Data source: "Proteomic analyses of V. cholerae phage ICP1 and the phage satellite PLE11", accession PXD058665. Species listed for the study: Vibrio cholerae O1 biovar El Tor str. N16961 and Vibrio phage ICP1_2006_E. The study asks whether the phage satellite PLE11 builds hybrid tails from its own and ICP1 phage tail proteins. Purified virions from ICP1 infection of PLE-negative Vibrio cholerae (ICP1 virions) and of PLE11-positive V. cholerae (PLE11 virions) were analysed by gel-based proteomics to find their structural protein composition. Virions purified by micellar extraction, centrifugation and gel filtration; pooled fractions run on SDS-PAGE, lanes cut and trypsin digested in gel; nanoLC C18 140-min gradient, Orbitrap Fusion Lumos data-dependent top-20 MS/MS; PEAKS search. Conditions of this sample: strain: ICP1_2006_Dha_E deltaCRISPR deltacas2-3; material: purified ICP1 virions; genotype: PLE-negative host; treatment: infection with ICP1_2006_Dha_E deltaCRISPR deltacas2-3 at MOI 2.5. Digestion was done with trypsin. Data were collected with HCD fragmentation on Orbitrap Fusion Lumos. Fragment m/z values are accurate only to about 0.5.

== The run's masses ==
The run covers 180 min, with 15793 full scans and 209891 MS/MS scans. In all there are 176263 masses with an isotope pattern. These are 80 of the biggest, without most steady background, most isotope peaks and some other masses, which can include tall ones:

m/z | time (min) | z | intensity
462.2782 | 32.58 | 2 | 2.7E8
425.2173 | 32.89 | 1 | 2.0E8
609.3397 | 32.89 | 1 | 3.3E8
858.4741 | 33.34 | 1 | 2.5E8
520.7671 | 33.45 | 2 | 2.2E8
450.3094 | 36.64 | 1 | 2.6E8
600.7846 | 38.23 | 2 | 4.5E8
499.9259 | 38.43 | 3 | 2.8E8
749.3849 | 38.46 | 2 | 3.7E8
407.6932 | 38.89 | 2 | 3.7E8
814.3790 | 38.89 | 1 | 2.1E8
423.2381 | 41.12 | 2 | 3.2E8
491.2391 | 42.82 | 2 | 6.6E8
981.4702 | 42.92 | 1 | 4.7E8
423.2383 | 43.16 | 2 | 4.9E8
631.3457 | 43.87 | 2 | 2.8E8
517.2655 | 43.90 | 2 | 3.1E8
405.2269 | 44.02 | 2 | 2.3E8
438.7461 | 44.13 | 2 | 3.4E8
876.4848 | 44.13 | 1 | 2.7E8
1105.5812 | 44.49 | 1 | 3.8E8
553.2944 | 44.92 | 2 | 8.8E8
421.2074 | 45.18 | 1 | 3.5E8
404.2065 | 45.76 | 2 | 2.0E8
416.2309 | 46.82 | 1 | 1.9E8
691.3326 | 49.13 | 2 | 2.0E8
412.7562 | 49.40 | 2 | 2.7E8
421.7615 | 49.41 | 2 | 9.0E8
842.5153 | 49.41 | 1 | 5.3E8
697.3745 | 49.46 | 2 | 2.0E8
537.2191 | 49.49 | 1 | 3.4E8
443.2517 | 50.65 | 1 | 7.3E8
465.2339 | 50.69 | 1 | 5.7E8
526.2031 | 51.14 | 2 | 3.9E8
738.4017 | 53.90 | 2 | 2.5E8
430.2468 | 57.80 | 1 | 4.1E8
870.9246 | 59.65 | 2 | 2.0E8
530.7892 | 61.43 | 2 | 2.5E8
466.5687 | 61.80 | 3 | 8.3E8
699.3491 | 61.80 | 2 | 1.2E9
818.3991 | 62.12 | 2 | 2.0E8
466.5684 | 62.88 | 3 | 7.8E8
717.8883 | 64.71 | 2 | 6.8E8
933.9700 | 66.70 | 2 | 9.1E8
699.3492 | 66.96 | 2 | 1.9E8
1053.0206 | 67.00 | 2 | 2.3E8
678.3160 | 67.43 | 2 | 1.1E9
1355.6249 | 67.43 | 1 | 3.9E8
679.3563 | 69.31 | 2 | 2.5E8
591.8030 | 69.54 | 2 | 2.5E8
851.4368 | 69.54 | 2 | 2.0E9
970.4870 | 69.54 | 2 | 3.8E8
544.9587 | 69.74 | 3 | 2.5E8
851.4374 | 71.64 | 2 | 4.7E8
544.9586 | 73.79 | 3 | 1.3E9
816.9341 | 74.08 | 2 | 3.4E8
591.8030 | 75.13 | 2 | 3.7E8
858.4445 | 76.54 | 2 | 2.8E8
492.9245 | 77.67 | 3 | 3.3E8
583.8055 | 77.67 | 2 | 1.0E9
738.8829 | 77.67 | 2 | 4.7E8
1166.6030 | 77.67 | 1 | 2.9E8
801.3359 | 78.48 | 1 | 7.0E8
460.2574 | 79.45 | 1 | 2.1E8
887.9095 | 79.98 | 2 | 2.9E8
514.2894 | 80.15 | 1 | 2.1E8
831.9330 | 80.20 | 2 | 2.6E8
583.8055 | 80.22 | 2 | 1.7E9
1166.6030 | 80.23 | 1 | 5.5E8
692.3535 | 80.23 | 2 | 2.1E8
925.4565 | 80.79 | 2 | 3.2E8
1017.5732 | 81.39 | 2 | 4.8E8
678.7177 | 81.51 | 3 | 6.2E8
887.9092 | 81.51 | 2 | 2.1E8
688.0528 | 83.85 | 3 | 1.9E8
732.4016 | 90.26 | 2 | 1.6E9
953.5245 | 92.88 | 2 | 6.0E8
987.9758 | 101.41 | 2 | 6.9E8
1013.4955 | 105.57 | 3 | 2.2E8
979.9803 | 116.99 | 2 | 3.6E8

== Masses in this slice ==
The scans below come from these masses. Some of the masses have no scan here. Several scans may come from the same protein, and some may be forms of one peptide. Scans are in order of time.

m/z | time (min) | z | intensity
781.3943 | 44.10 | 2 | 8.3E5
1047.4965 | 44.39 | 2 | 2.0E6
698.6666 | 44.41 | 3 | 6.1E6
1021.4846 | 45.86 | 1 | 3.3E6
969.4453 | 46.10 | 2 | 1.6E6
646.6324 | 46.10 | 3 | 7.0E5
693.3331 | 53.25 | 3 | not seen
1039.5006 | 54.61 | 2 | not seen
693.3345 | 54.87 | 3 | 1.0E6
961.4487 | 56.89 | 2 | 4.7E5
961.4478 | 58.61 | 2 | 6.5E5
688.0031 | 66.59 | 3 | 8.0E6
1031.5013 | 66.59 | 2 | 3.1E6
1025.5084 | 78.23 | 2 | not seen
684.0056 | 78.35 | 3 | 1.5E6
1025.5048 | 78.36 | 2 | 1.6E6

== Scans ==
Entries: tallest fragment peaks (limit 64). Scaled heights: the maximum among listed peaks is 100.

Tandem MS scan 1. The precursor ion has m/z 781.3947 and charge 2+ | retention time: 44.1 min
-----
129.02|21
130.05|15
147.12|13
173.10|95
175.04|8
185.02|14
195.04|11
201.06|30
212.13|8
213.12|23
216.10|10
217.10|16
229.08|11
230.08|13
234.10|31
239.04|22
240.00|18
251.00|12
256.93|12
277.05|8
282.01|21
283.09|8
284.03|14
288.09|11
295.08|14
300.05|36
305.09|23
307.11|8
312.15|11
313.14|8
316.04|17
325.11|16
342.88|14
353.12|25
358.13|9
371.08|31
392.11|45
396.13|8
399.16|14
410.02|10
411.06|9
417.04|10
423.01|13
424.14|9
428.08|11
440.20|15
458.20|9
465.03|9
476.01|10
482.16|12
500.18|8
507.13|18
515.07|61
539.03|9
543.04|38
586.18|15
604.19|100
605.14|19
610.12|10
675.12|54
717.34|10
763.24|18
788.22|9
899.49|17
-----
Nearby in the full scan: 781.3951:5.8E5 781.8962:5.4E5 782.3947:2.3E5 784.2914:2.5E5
Likeliest peptide: SLDTTQQLAPDSASK
Match confidence: near certain, 99%
Protein: Uncharacterized protein ORF76 (ORF76, F1D198, Vibrio phage ICP1)
Fragment assignments:
604.19,y6
173.10,a2
675.12,y7
392.11,y4
234.10,y2
201.06,b2
305.09,y3
129.02,y1-H2O
605.14,y6 iso1
507.13,y5
316.04,b3
586.18,y6-H2O
399.16,b4-H2O
147.12,y1
288.09,a3 or y3-NH3
417.04,b4
788.22,y8
500.18,b5-H2O

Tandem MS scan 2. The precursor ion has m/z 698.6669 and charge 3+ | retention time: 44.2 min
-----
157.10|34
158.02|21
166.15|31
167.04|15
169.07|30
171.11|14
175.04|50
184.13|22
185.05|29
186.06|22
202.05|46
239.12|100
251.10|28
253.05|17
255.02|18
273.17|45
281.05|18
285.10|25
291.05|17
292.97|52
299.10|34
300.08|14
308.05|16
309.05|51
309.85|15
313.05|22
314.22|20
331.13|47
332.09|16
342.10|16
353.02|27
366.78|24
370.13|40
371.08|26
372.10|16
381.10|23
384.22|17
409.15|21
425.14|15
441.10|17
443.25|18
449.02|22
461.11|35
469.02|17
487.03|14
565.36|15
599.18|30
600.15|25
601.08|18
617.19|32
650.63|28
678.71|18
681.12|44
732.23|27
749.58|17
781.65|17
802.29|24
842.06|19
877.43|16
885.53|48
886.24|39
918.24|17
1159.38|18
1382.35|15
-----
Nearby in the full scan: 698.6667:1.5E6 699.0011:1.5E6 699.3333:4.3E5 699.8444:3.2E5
Likeliest peptide: VPSNAVVM[+15.9949]SNLM[+15.9949]SDGNDRR
Match confidence: very likely, 90%
Protein: Uncharacterized protein ORF76 (ORF76, F1D198, Vibrio phage ICP1)
Fragment assignments:
309.05,y5 2+
175.04,y1
331.13,y2
157.10,y1-H2O
617.19,y5
166.15,y2 2+
169.07,a2
599.18,y5-H2O
732.23,y6
366.78,y6 2+
802.29,y7-NH3
381.10,b4-NH3
313.05,y2-H2O
469.02,b5

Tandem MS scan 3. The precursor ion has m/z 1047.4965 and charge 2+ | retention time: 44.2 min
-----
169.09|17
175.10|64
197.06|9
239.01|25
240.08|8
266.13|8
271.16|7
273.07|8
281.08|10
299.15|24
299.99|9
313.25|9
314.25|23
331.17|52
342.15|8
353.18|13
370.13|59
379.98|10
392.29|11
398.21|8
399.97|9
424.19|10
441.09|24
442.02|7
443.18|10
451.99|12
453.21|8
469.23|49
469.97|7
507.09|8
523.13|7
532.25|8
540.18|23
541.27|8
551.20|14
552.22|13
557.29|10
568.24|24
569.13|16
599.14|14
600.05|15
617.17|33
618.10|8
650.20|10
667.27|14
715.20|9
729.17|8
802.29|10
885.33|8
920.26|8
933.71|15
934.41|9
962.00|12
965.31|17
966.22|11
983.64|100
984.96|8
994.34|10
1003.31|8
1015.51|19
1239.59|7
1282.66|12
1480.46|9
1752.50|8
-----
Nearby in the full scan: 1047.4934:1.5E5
Same neutral mass as scan 2, at another charge and at about the same time. The peaks in common include that scan's b5, y1, y2 and y5.
Likeliest peptide: VPSNAVVM[+15.9949]SNLM[+15.9949]SDGNDRR
Match confidence: near certain, 99%
Protein: Uncharacterized protein ORF76 (ORF76, F1D198, Vibrio phage ICP1)
Fragment assignments:
175.10,y1
370.13,a4
331.17,y2
469.23,b5
617.17,y5
568.24,b6
540.18,y9 2+ or a6
314.25,y2-NH3
1015.51,b10
169.09,a2
667.27,b7
551.20,b6-NH3
650.20,b7-NH3
802.29,y7-NH3
715.20,y6-NH3
197.06,b2
313.25,y2-H2O
618.10,y5 iso1
266.13,b3-H2O
398.21,b4

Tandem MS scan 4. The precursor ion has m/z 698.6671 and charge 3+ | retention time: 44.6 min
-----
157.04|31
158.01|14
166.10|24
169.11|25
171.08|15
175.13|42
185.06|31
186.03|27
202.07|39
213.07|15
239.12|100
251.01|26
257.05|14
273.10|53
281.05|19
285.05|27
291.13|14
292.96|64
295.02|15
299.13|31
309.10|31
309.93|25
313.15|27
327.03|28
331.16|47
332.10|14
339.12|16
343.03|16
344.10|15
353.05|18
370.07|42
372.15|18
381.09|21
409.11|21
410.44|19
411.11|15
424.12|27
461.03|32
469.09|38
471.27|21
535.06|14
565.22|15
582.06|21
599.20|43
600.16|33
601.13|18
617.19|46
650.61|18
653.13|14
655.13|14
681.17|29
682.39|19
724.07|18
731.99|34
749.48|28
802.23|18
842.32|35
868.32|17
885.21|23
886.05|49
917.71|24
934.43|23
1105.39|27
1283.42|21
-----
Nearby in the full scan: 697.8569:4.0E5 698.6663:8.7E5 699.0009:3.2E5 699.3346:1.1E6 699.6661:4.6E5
The same precursor as scan 2 and at about the same time. Shared peaks include that scan's b5, y1, y2, y2 2+, y5 and y5 2+.
Likeliest peptide: VPSNAVVM[+15.9949]SNLM[+15.9949]SDGNDRR
Match confidence: very likely, 90%
Protein: Uncharacterized protein ORF76 (ORF76, F1D198, Vibrio phage ICP1)
Fragment assignments:
331.16,y2
617.19,y5
599.20,y5-H2O
370.07,a4
175.13,y1
469.09,b5
157.04,y1-H2O
309.10,y5 2+
313.15,y2-H2O
169.11,a2
166.10,y2 2+
381.09,b4-NH3
802.23,y7-NH3
565.22,b11 2+

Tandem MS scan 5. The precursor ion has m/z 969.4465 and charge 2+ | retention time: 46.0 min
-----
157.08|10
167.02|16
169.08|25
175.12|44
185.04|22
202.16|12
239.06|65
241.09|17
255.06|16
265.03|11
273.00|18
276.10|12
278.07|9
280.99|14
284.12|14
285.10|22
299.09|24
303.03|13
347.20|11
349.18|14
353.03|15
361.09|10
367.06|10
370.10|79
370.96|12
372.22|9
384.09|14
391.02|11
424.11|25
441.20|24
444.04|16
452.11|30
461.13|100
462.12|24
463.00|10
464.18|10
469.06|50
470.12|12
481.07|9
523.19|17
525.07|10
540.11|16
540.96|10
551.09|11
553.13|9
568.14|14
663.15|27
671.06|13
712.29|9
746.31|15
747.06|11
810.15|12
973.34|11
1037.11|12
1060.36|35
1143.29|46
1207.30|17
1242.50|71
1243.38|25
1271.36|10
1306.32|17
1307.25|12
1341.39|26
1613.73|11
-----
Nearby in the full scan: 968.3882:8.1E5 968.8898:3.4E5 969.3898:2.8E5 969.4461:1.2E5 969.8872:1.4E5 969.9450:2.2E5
Compared with scan 3, this peptide measures about 156.10 Da lighter. Shared peaks include that scan's b5, b6 and y1. Shifted by that mass: that scan's y5 to 461.13 (y4 here).
Likeliest peptide: VPSNAVVM[+15.9949]SNLM[+15.9949]SDGNDR
Match confidence: near certain, 98%
Protein: Uncharacterized protein ORF76 (ORF76, F1D198, Vibrio phage ICP1)
Fragment assignments:
461.13,y4
370.10,a4
469.06,b5
175.12,y1
452.11,b5-NH3
663.15,y6
169.08,a2
441.20,a5
462.12,y4 iso1
273.00,y2-NH3
444.04,y4-NH3
540.11,a6
568.14,b6
284.12,b3
810.15,y7
1037.11,y9
470.12,b5 iso1
551.09,b6-NH3
1271.36,y11
157.08,y1-H2O

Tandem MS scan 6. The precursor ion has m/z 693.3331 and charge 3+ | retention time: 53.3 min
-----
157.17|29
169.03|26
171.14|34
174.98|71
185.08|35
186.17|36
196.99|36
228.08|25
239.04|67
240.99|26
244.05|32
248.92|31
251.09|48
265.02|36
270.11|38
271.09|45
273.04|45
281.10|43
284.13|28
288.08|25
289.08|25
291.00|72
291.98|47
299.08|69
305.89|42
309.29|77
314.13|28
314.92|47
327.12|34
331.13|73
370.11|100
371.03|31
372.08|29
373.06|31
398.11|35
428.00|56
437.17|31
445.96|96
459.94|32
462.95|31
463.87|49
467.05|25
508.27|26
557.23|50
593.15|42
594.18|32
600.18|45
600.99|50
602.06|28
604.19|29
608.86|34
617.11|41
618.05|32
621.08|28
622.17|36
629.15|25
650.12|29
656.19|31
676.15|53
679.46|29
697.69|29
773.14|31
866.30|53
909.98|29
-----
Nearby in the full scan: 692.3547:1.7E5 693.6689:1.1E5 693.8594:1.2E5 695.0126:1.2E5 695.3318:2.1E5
Relative to scan 3, the neutral mass is about 16.00 Da lighter. Shared peaks include scan 3's b2, b4, y1, y2 and y5.
Likeliest peptide: VPSNAVVM[+15.9949]SNLMSDGNDRR
Match confidence: toss-up, 55%
Other possibilities: VPSNAVVMSNLM[+15.9949]SDGNDRR - long shot, 35%
The site of the modification is ambiguous.
Protein: Uncharacterized protein ORF76 (ORF76, F1D198, Vibrio phage ICP1)
Fragment assignments, assuming the first:
445.96,y3
331.13,y2
174.98,y1
617.11,y5
196.99,b2
398.11,b4
650.12,b7-NH3
697.69,y12-NH3 2+ or y12-H2O 2+
621.08,b12-H2O 2+
314.13,y2-NH3
284.13,b3
508.27,b10 2+
169.03,a2

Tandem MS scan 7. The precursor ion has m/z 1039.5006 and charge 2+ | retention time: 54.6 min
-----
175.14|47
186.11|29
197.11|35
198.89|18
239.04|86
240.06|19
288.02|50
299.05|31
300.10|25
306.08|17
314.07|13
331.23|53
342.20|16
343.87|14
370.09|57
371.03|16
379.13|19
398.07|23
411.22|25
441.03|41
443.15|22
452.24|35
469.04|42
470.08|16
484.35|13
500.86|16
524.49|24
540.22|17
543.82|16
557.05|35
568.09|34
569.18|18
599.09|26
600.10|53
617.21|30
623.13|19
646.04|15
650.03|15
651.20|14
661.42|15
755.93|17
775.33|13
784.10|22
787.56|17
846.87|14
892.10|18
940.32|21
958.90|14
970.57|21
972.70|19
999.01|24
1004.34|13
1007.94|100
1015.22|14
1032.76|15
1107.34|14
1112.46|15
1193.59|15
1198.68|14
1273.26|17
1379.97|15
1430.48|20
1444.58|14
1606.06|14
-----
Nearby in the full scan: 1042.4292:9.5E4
Against scan 3, the neutral mass is about 15.99 Da lighter. The peaks in common include scan 3's b2, b4, b5, b6, y1, y2 and y5.
Likeliest peptide: VPSNAVVMSNLM[+15.9949]SDGNDRR
Match confidence: likely, 75%
Other possibilities: VPSNAVVM[+15.9949]SNLMSDGNDRR - long shot, 25%
The site of the modification is ambiguous.
Protein: Uncharacterized protein ORF76 (ORF76, F1D198, Vibrio phage ICP1)
Fragment assignments, assuming the first:
370.09,a4
331.23,y2
175.14,y1
469.04,b5
197.11,b2
452.24,b5-NH3
568.09,b6
617.21,y5
398.07,b4
755.93,y13 2+
540.22,a6 or y9 2+
470.08,b5 iso1
1193.59,y10
1112.46,b11
1444.58,b14-NH3
314.07,y2-NH3

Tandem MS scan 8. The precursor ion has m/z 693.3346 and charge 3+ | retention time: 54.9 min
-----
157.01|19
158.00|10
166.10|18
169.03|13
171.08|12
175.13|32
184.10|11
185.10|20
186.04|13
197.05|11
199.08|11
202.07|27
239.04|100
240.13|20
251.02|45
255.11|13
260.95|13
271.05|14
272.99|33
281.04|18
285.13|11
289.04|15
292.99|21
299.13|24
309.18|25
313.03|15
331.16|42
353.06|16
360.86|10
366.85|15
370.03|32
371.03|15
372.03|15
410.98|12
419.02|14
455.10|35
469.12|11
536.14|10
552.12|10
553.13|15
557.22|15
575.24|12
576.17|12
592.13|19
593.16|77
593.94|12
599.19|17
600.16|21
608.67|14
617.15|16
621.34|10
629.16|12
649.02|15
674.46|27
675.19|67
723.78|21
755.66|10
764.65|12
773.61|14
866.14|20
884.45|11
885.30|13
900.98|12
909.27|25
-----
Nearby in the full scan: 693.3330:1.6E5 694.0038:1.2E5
Against scan 3, the neutral mass is about 16.00 Da lighter. The peaks in common include scan 3's b2, b5, y1, y2 and y5.
Likeliest peptide: VPSNAVVM[+15.9949]SNLMSDGNDRR
Match confidence: likely, 70%
Other possibilities: VPSNAVVMSNLM[+15.9949]SDGNDRR - long shot, 30%
The site of the modification is ambiguous.
Protein: Uncharacterized protein ORF76 (ORF76, F1D198, Vibrio phage ICP1)
Fragment assignments, assuming the first:
331.16,y2
175.13,y1
617.15,y5
366.85,y6 2+
469.12,b5
197.05,b2

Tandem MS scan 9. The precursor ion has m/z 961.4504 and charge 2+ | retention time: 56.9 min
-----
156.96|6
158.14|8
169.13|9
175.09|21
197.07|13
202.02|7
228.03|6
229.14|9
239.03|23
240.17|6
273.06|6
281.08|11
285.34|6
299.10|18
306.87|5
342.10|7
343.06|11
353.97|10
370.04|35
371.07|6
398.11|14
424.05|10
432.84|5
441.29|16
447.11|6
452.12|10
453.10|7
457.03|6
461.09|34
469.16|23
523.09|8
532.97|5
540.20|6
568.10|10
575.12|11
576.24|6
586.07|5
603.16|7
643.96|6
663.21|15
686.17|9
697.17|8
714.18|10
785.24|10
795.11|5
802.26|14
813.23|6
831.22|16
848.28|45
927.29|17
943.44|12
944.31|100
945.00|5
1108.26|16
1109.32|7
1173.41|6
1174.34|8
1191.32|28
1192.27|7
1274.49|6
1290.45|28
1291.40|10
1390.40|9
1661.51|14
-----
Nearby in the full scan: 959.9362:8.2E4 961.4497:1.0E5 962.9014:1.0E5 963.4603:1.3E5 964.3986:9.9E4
Relative to scan 5, this peptide measures about 15.99 Da lighter. Shared peaks include scan 5's b5, b6, y1, y4 and y6.
Likeliest peptide: VPSNAVVM[+15.9949]SNLMSDGNDR
Match confidence: near certain, 98%
Protein: Uncharacterized protein ORF76 (ORF76, F1D198, Vibrio phage ICP1)
Fragment assignments:
370.04,a4
461.09,y4
469.16,b5
175.09,y1
1108.26,y10
441.29,a5
663.21,y6
398.11,b4
197.07,b2
568.10,b6
452.12,b5-NH3
169.13,a2
158.14,y1-NH3
1109.32,y10 iso1
540.20,a6
273.06,y2-NH3
156.96,y1-H2O

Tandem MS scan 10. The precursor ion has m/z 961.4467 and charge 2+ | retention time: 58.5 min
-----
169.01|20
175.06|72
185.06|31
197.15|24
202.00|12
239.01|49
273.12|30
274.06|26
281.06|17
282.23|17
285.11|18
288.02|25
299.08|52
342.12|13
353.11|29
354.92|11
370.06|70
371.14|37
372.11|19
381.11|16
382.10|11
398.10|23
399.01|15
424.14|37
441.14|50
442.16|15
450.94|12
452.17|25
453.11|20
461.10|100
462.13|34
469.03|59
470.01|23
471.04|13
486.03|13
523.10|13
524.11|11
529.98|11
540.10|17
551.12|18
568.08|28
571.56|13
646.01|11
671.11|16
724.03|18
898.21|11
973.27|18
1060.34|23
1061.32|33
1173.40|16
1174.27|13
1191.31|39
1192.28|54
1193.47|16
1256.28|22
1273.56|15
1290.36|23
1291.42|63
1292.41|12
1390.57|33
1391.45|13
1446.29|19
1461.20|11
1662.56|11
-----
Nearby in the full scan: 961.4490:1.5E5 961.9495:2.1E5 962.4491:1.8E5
Likeliest peptide: VPSNAVVMSNLM[+15.9949]SDGNDR
Match confidence: toss-up, 45%
Other possibilities: VPSNAVVM[+15.9949]SNLMSDGNDR - toss-up, 45%
The site of the modification is ambiguous.
Protein: Uncharacterized protein ORF76 (ORF76, F1D198, Vibrio phage ICP1)
Fragment assignments, assuming the first:
461.10,y4
175.06,y1
370.06,a4
469.03,b5
441.14,a5
462.13,y4 iso1
568.08,b6
452.17,b5-NH3
197.15,b2
470.01,b5 iso1
398.10,b4
169.01,a2
551.12,b6-NH3
540.10,a6
381.11,b4-NH3
450.94,b5-H2O

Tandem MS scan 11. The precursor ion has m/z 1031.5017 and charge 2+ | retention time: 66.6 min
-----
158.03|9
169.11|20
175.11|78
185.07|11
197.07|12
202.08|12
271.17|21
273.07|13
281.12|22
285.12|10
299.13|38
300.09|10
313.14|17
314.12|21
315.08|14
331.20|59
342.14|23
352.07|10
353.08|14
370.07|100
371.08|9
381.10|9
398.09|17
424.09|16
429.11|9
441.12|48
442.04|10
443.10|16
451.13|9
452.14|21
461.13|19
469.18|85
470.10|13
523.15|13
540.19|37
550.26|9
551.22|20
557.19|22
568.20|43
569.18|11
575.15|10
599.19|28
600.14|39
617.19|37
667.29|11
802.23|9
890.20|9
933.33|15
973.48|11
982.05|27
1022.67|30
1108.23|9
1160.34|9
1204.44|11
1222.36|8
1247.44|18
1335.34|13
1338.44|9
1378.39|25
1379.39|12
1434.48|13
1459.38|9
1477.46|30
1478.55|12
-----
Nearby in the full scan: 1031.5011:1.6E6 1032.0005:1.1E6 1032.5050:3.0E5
Against scan 3, this peptide measures about 31.99 Da lighter. Shared peaks include scan 3's b2, b4, b5, b6, b7, y1, y2 and y5.
Likeliest peptide: VPSNAVVMSNLMSDGNDRR
Match confidence: near certain, 99%
Protein: Uncharacterized protein ORF76 (ORF76, F1D198, Vibrio phage ICP1)
Fragment assignments:
370.07,a4
469.18,b5
175.11,y1
331.20,y2
441.12,a5
568.20,b6
617.19,y5
540.19,a6
1022.67,p-H2O 2+
982.05,y18 2+
452.14,b5-NH3
314.12,y2-NH3
551.22,b6-NH3
169.11,a2
313.14,y2-H2O
398.09,b4
933.33,y8-NH3 or y17 2+
470.10,b5 iso1
197.07,b2
569.18,b6 iso1
667.29,b7
802.23,y7-NH3
381.10,b4-NH3
451.13,b5-H2O
429.11,y3-NH3
158.03,y1-NH3
550.26,b6-H2O

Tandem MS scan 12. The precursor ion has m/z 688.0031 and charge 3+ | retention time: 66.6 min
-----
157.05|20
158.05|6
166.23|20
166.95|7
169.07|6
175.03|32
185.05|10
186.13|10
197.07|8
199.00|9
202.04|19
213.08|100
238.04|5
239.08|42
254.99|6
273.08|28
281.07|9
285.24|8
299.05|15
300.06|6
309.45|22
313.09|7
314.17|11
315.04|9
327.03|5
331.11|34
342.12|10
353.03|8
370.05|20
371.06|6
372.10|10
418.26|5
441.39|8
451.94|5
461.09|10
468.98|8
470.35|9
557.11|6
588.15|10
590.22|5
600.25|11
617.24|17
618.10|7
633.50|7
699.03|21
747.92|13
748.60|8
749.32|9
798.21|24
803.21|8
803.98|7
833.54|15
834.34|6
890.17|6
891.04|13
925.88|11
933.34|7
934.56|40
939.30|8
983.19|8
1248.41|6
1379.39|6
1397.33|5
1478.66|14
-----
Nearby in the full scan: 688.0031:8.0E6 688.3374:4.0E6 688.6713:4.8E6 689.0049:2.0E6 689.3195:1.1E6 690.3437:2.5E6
Same neutral mass as scan 11, in a different charge state and at about the same time. The peaks in common include that scan's b2, b5, y1, y2 and y5.
Likeliest peptide: VPSNAVVMSNLMSDGNDRR
Match confidence: near certain, 99%
Protein: Uncharacterized protein ORF76 (ORF76, F1D198, Vibrio phage ICP1)
Fragment assignments:
331.11,y2
175.03,y1
798.21,b8
309.45,y5 2+
166.23,y2 2+
370.05,a4
157.05,y1-H2O
617.24,y5
747.92,y13 2+
314.17,y2-NH3
600.25,y5-NH3
468.98,b5
197.07,b2
313.09,y2-H2O
618.10,y5 iso1
890.17,y16 2+
169.07,a2

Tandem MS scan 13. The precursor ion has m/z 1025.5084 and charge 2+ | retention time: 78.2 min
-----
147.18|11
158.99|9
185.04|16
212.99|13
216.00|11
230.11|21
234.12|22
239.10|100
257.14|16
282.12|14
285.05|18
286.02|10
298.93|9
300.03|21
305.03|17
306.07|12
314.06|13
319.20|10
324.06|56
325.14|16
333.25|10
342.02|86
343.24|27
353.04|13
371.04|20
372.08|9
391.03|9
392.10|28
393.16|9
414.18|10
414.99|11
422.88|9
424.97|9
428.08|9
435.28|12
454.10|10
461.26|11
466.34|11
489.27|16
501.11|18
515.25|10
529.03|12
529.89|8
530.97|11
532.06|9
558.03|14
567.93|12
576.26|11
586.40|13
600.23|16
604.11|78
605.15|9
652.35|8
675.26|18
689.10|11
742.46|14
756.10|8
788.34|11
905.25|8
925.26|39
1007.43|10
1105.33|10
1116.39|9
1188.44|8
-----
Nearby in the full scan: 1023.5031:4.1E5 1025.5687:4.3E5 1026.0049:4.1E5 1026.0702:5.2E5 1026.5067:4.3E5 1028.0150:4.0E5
Compared with scan 1, this peptide measures about 488.23 Da heavier. The peaks in common include scan 1's y1, y2, y3, y4, y6, y7 and y8. Moved by the same mass: that scan's b2 to 689.10 (b6 here), b4 to 905.25 (b8 here).
Likeliest peptide: GFHFSLDTTQQLAPDSASK
Match confidence: near certain, 99%
Protein: Uncharacterized protein ORF76 (ORF76, F1D198, Vibrio phage ICP1)
Fragment assignments:
342.02,b3
604.11,y6
324.06,b3-H2O
392.10,y4
234.12,y2
675.26,y7
305.03,y3
489.27,b4
558.03,b5-H2O
314.06,a3
461.26,a4
788.34,y8
147.18,y1
576.26,b5
689.10,b6
216.00,y2-H2O
605.15,y6 iso1
1116.39,b10-H2O
393.16,y4 iso1
905.25,b8

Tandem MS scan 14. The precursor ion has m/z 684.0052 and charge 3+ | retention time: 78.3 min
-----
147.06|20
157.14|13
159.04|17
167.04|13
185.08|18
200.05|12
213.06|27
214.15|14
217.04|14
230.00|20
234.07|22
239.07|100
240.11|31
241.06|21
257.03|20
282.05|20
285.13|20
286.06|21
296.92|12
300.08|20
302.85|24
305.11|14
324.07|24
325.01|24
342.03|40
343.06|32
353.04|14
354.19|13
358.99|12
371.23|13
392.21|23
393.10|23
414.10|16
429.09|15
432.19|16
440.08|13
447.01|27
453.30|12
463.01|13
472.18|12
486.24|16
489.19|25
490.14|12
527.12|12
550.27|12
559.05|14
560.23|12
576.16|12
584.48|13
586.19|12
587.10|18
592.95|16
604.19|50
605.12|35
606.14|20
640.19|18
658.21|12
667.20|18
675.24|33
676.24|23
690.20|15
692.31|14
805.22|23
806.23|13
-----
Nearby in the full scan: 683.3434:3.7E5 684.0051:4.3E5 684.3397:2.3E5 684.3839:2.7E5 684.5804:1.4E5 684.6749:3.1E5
The same neutral mass as scan 13, in a different charge state and at about the same time. The peaks in common include scan 13's b4, b5, y1, y2, y3, y4, y6 and y7.
Likeliest peptide: GFHFSLDTTQQLAPDSASK
Match confidence: near certain, 99%
Protein: Uncharacterized protein ORF76 (ORF76, F1D198, Vibrio phage ICP1)
Fragment assignments:
604.19,y6
342.03,b3
675.24,y7
489.19,b4
324.07,b3-H2O
392.21,y4
234.07,y2
147.06,y1
217.04,y2-NH3
305.11,y3
658.21,y7-NH3
453.30,b8 2+
586.19,y6-H2O
576.16,b5

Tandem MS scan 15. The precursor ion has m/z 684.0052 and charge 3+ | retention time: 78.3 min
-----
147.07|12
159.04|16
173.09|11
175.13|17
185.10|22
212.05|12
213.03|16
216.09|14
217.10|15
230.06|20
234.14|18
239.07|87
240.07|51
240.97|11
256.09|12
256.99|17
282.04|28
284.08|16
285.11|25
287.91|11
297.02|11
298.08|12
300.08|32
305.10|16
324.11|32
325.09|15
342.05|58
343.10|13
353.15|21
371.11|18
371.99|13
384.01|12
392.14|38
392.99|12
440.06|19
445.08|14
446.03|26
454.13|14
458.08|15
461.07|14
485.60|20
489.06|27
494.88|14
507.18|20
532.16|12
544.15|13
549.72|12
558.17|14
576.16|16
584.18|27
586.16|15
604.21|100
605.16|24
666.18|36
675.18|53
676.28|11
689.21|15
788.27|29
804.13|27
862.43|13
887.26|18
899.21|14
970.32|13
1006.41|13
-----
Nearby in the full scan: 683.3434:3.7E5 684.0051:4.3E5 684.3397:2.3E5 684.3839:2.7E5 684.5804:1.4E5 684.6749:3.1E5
Same precursor as scan 14 and at about the same time. Shared peaks include that scan's b3, b5, y1, y2, y3, y4, y6 and y7.
Likeliest peptide: GFHFSLDTTQQLAPDSASK
Match confidence: near certain, 99%
Protein: Uncharacterized protein ORF76 (ORF76, F1D198, Vibrio phage ICP1)
Fragment assignments:
604.21,y6
342.05,b3
675.18,y7
392.14,y4
324.11,b3-H2O
788.27,y8
489.06,b4 or y5-H2O
605.16,y6 iso1
507.18,y5
234.14,y2
887.26,b8-H2O
576.16,b5
305.10,y3
586.16,y6-H2O
689.21,b6
216.09,y2-H2O
558.17,b5-H2O
1006.41,b9
147.07,y1
392.99,y4 iso1
676.28,y7 iso1

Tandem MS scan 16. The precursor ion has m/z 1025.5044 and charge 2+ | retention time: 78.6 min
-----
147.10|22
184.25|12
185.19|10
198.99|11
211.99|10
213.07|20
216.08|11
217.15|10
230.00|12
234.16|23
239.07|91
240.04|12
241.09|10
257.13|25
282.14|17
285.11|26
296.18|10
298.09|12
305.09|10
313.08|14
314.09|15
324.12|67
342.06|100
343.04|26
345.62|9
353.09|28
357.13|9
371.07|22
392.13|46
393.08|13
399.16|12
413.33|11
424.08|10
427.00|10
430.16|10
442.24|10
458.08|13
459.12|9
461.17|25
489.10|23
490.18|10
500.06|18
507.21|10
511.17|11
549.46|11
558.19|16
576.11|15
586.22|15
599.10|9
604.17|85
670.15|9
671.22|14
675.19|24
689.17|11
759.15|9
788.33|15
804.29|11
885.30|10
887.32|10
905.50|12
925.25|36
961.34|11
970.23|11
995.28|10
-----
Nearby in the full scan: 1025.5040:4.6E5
Same neutral mass as scan 14, in a different charge state and at about the same time. Shared peaks include scan 14's b4, b5, y1, y2, y3, y4, y6 and y7.
Likeliest peptide: GFHFSLDTTQQLAPDSASK
Match confidence: near certain, 99%
Protein: Uncharacterized protein ORF76 (ORF76, F1D198, Vibrio phage ICP1)
Fragment assignments:
342.06,b3
604.17,y6
324.12,b3-H2O
392.13,y4
461.17,a4
675.19,y7
489.10,b4
234.16,y2
147.10,y1
558.19,b5-H2O
586.22,y6-H2O
314.09,a3
576.11,b5
788.33,y8
671.22,b6-H2O
393.08,y4 iso1
804.29,b7
689.17,b6
216.08,y2-H2O
507.21,y5
305.09,y3
887.32,b8-H2O
490.18,b4 iso1

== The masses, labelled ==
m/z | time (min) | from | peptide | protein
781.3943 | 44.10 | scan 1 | SLDTTQQLAPDSASK | ORF76
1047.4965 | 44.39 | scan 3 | VPSNAVVM[+15.9949]SNLM[+15.9949]SDGNDRR | ORF76
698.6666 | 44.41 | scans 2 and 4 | VPSNAVVM[+15.9949]SNLM[+15.9949]SDGNDRR | ORF76
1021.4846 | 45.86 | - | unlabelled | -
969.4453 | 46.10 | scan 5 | VPSNAVVM[+15.9949]SNLM[+15.9949]SDGNDR | ORF76
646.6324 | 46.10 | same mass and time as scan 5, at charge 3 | VPSNAVVM[+15.9949]SNLM[+15.9949]SDGNDR | ORF76
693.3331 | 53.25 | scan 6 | VPSNAVVM[+15.9949]SNLMSDGNDRR (site uncertain) | ORF76
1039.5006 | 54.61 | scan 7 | VPSNAVVMSNLM[+15.9949]SDGNDRR (site uncertain) | ORF76
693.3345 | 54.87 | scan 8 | VPSNAVVM[+15.9949]SNLMSDGNDRR (site uncertain) | ORF76
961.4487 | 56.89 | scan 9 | VPSNAVVM[+15.9949]SNLMSDGNDR | ORF76
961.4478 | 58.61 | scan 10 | VPSNAVVMSNLM[+15.9949]SDGNDR (site uncertain) | ORF76
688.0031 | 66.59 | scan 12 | VPSNAVVMSNLMSDGNDRR | ORF76
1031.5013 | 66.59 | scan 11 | VPSNAVVMSNLMSDGNDRR | ORF76
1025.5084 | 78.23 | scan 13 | GFHFSLDTTQQLAPDSASK | ORF76
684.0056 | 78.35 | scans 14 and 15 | GFHFSLDTTQQLAPDSASK | ORF76
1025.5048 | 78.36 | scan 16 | GFHFSLDTTQQLAPDSASK | ORF76

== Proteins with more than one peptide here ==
- Scans 1, 2, 3, 4, 5, 6, 7, 8, 9, 10, 11, 12, 13, 14, 15 and 16: 4 peptides of Uncharacterized protein ORF76 (ORF76, F1D198, Vibrio phage ICP1). These scans cover residues 53-90 of its 337 residues.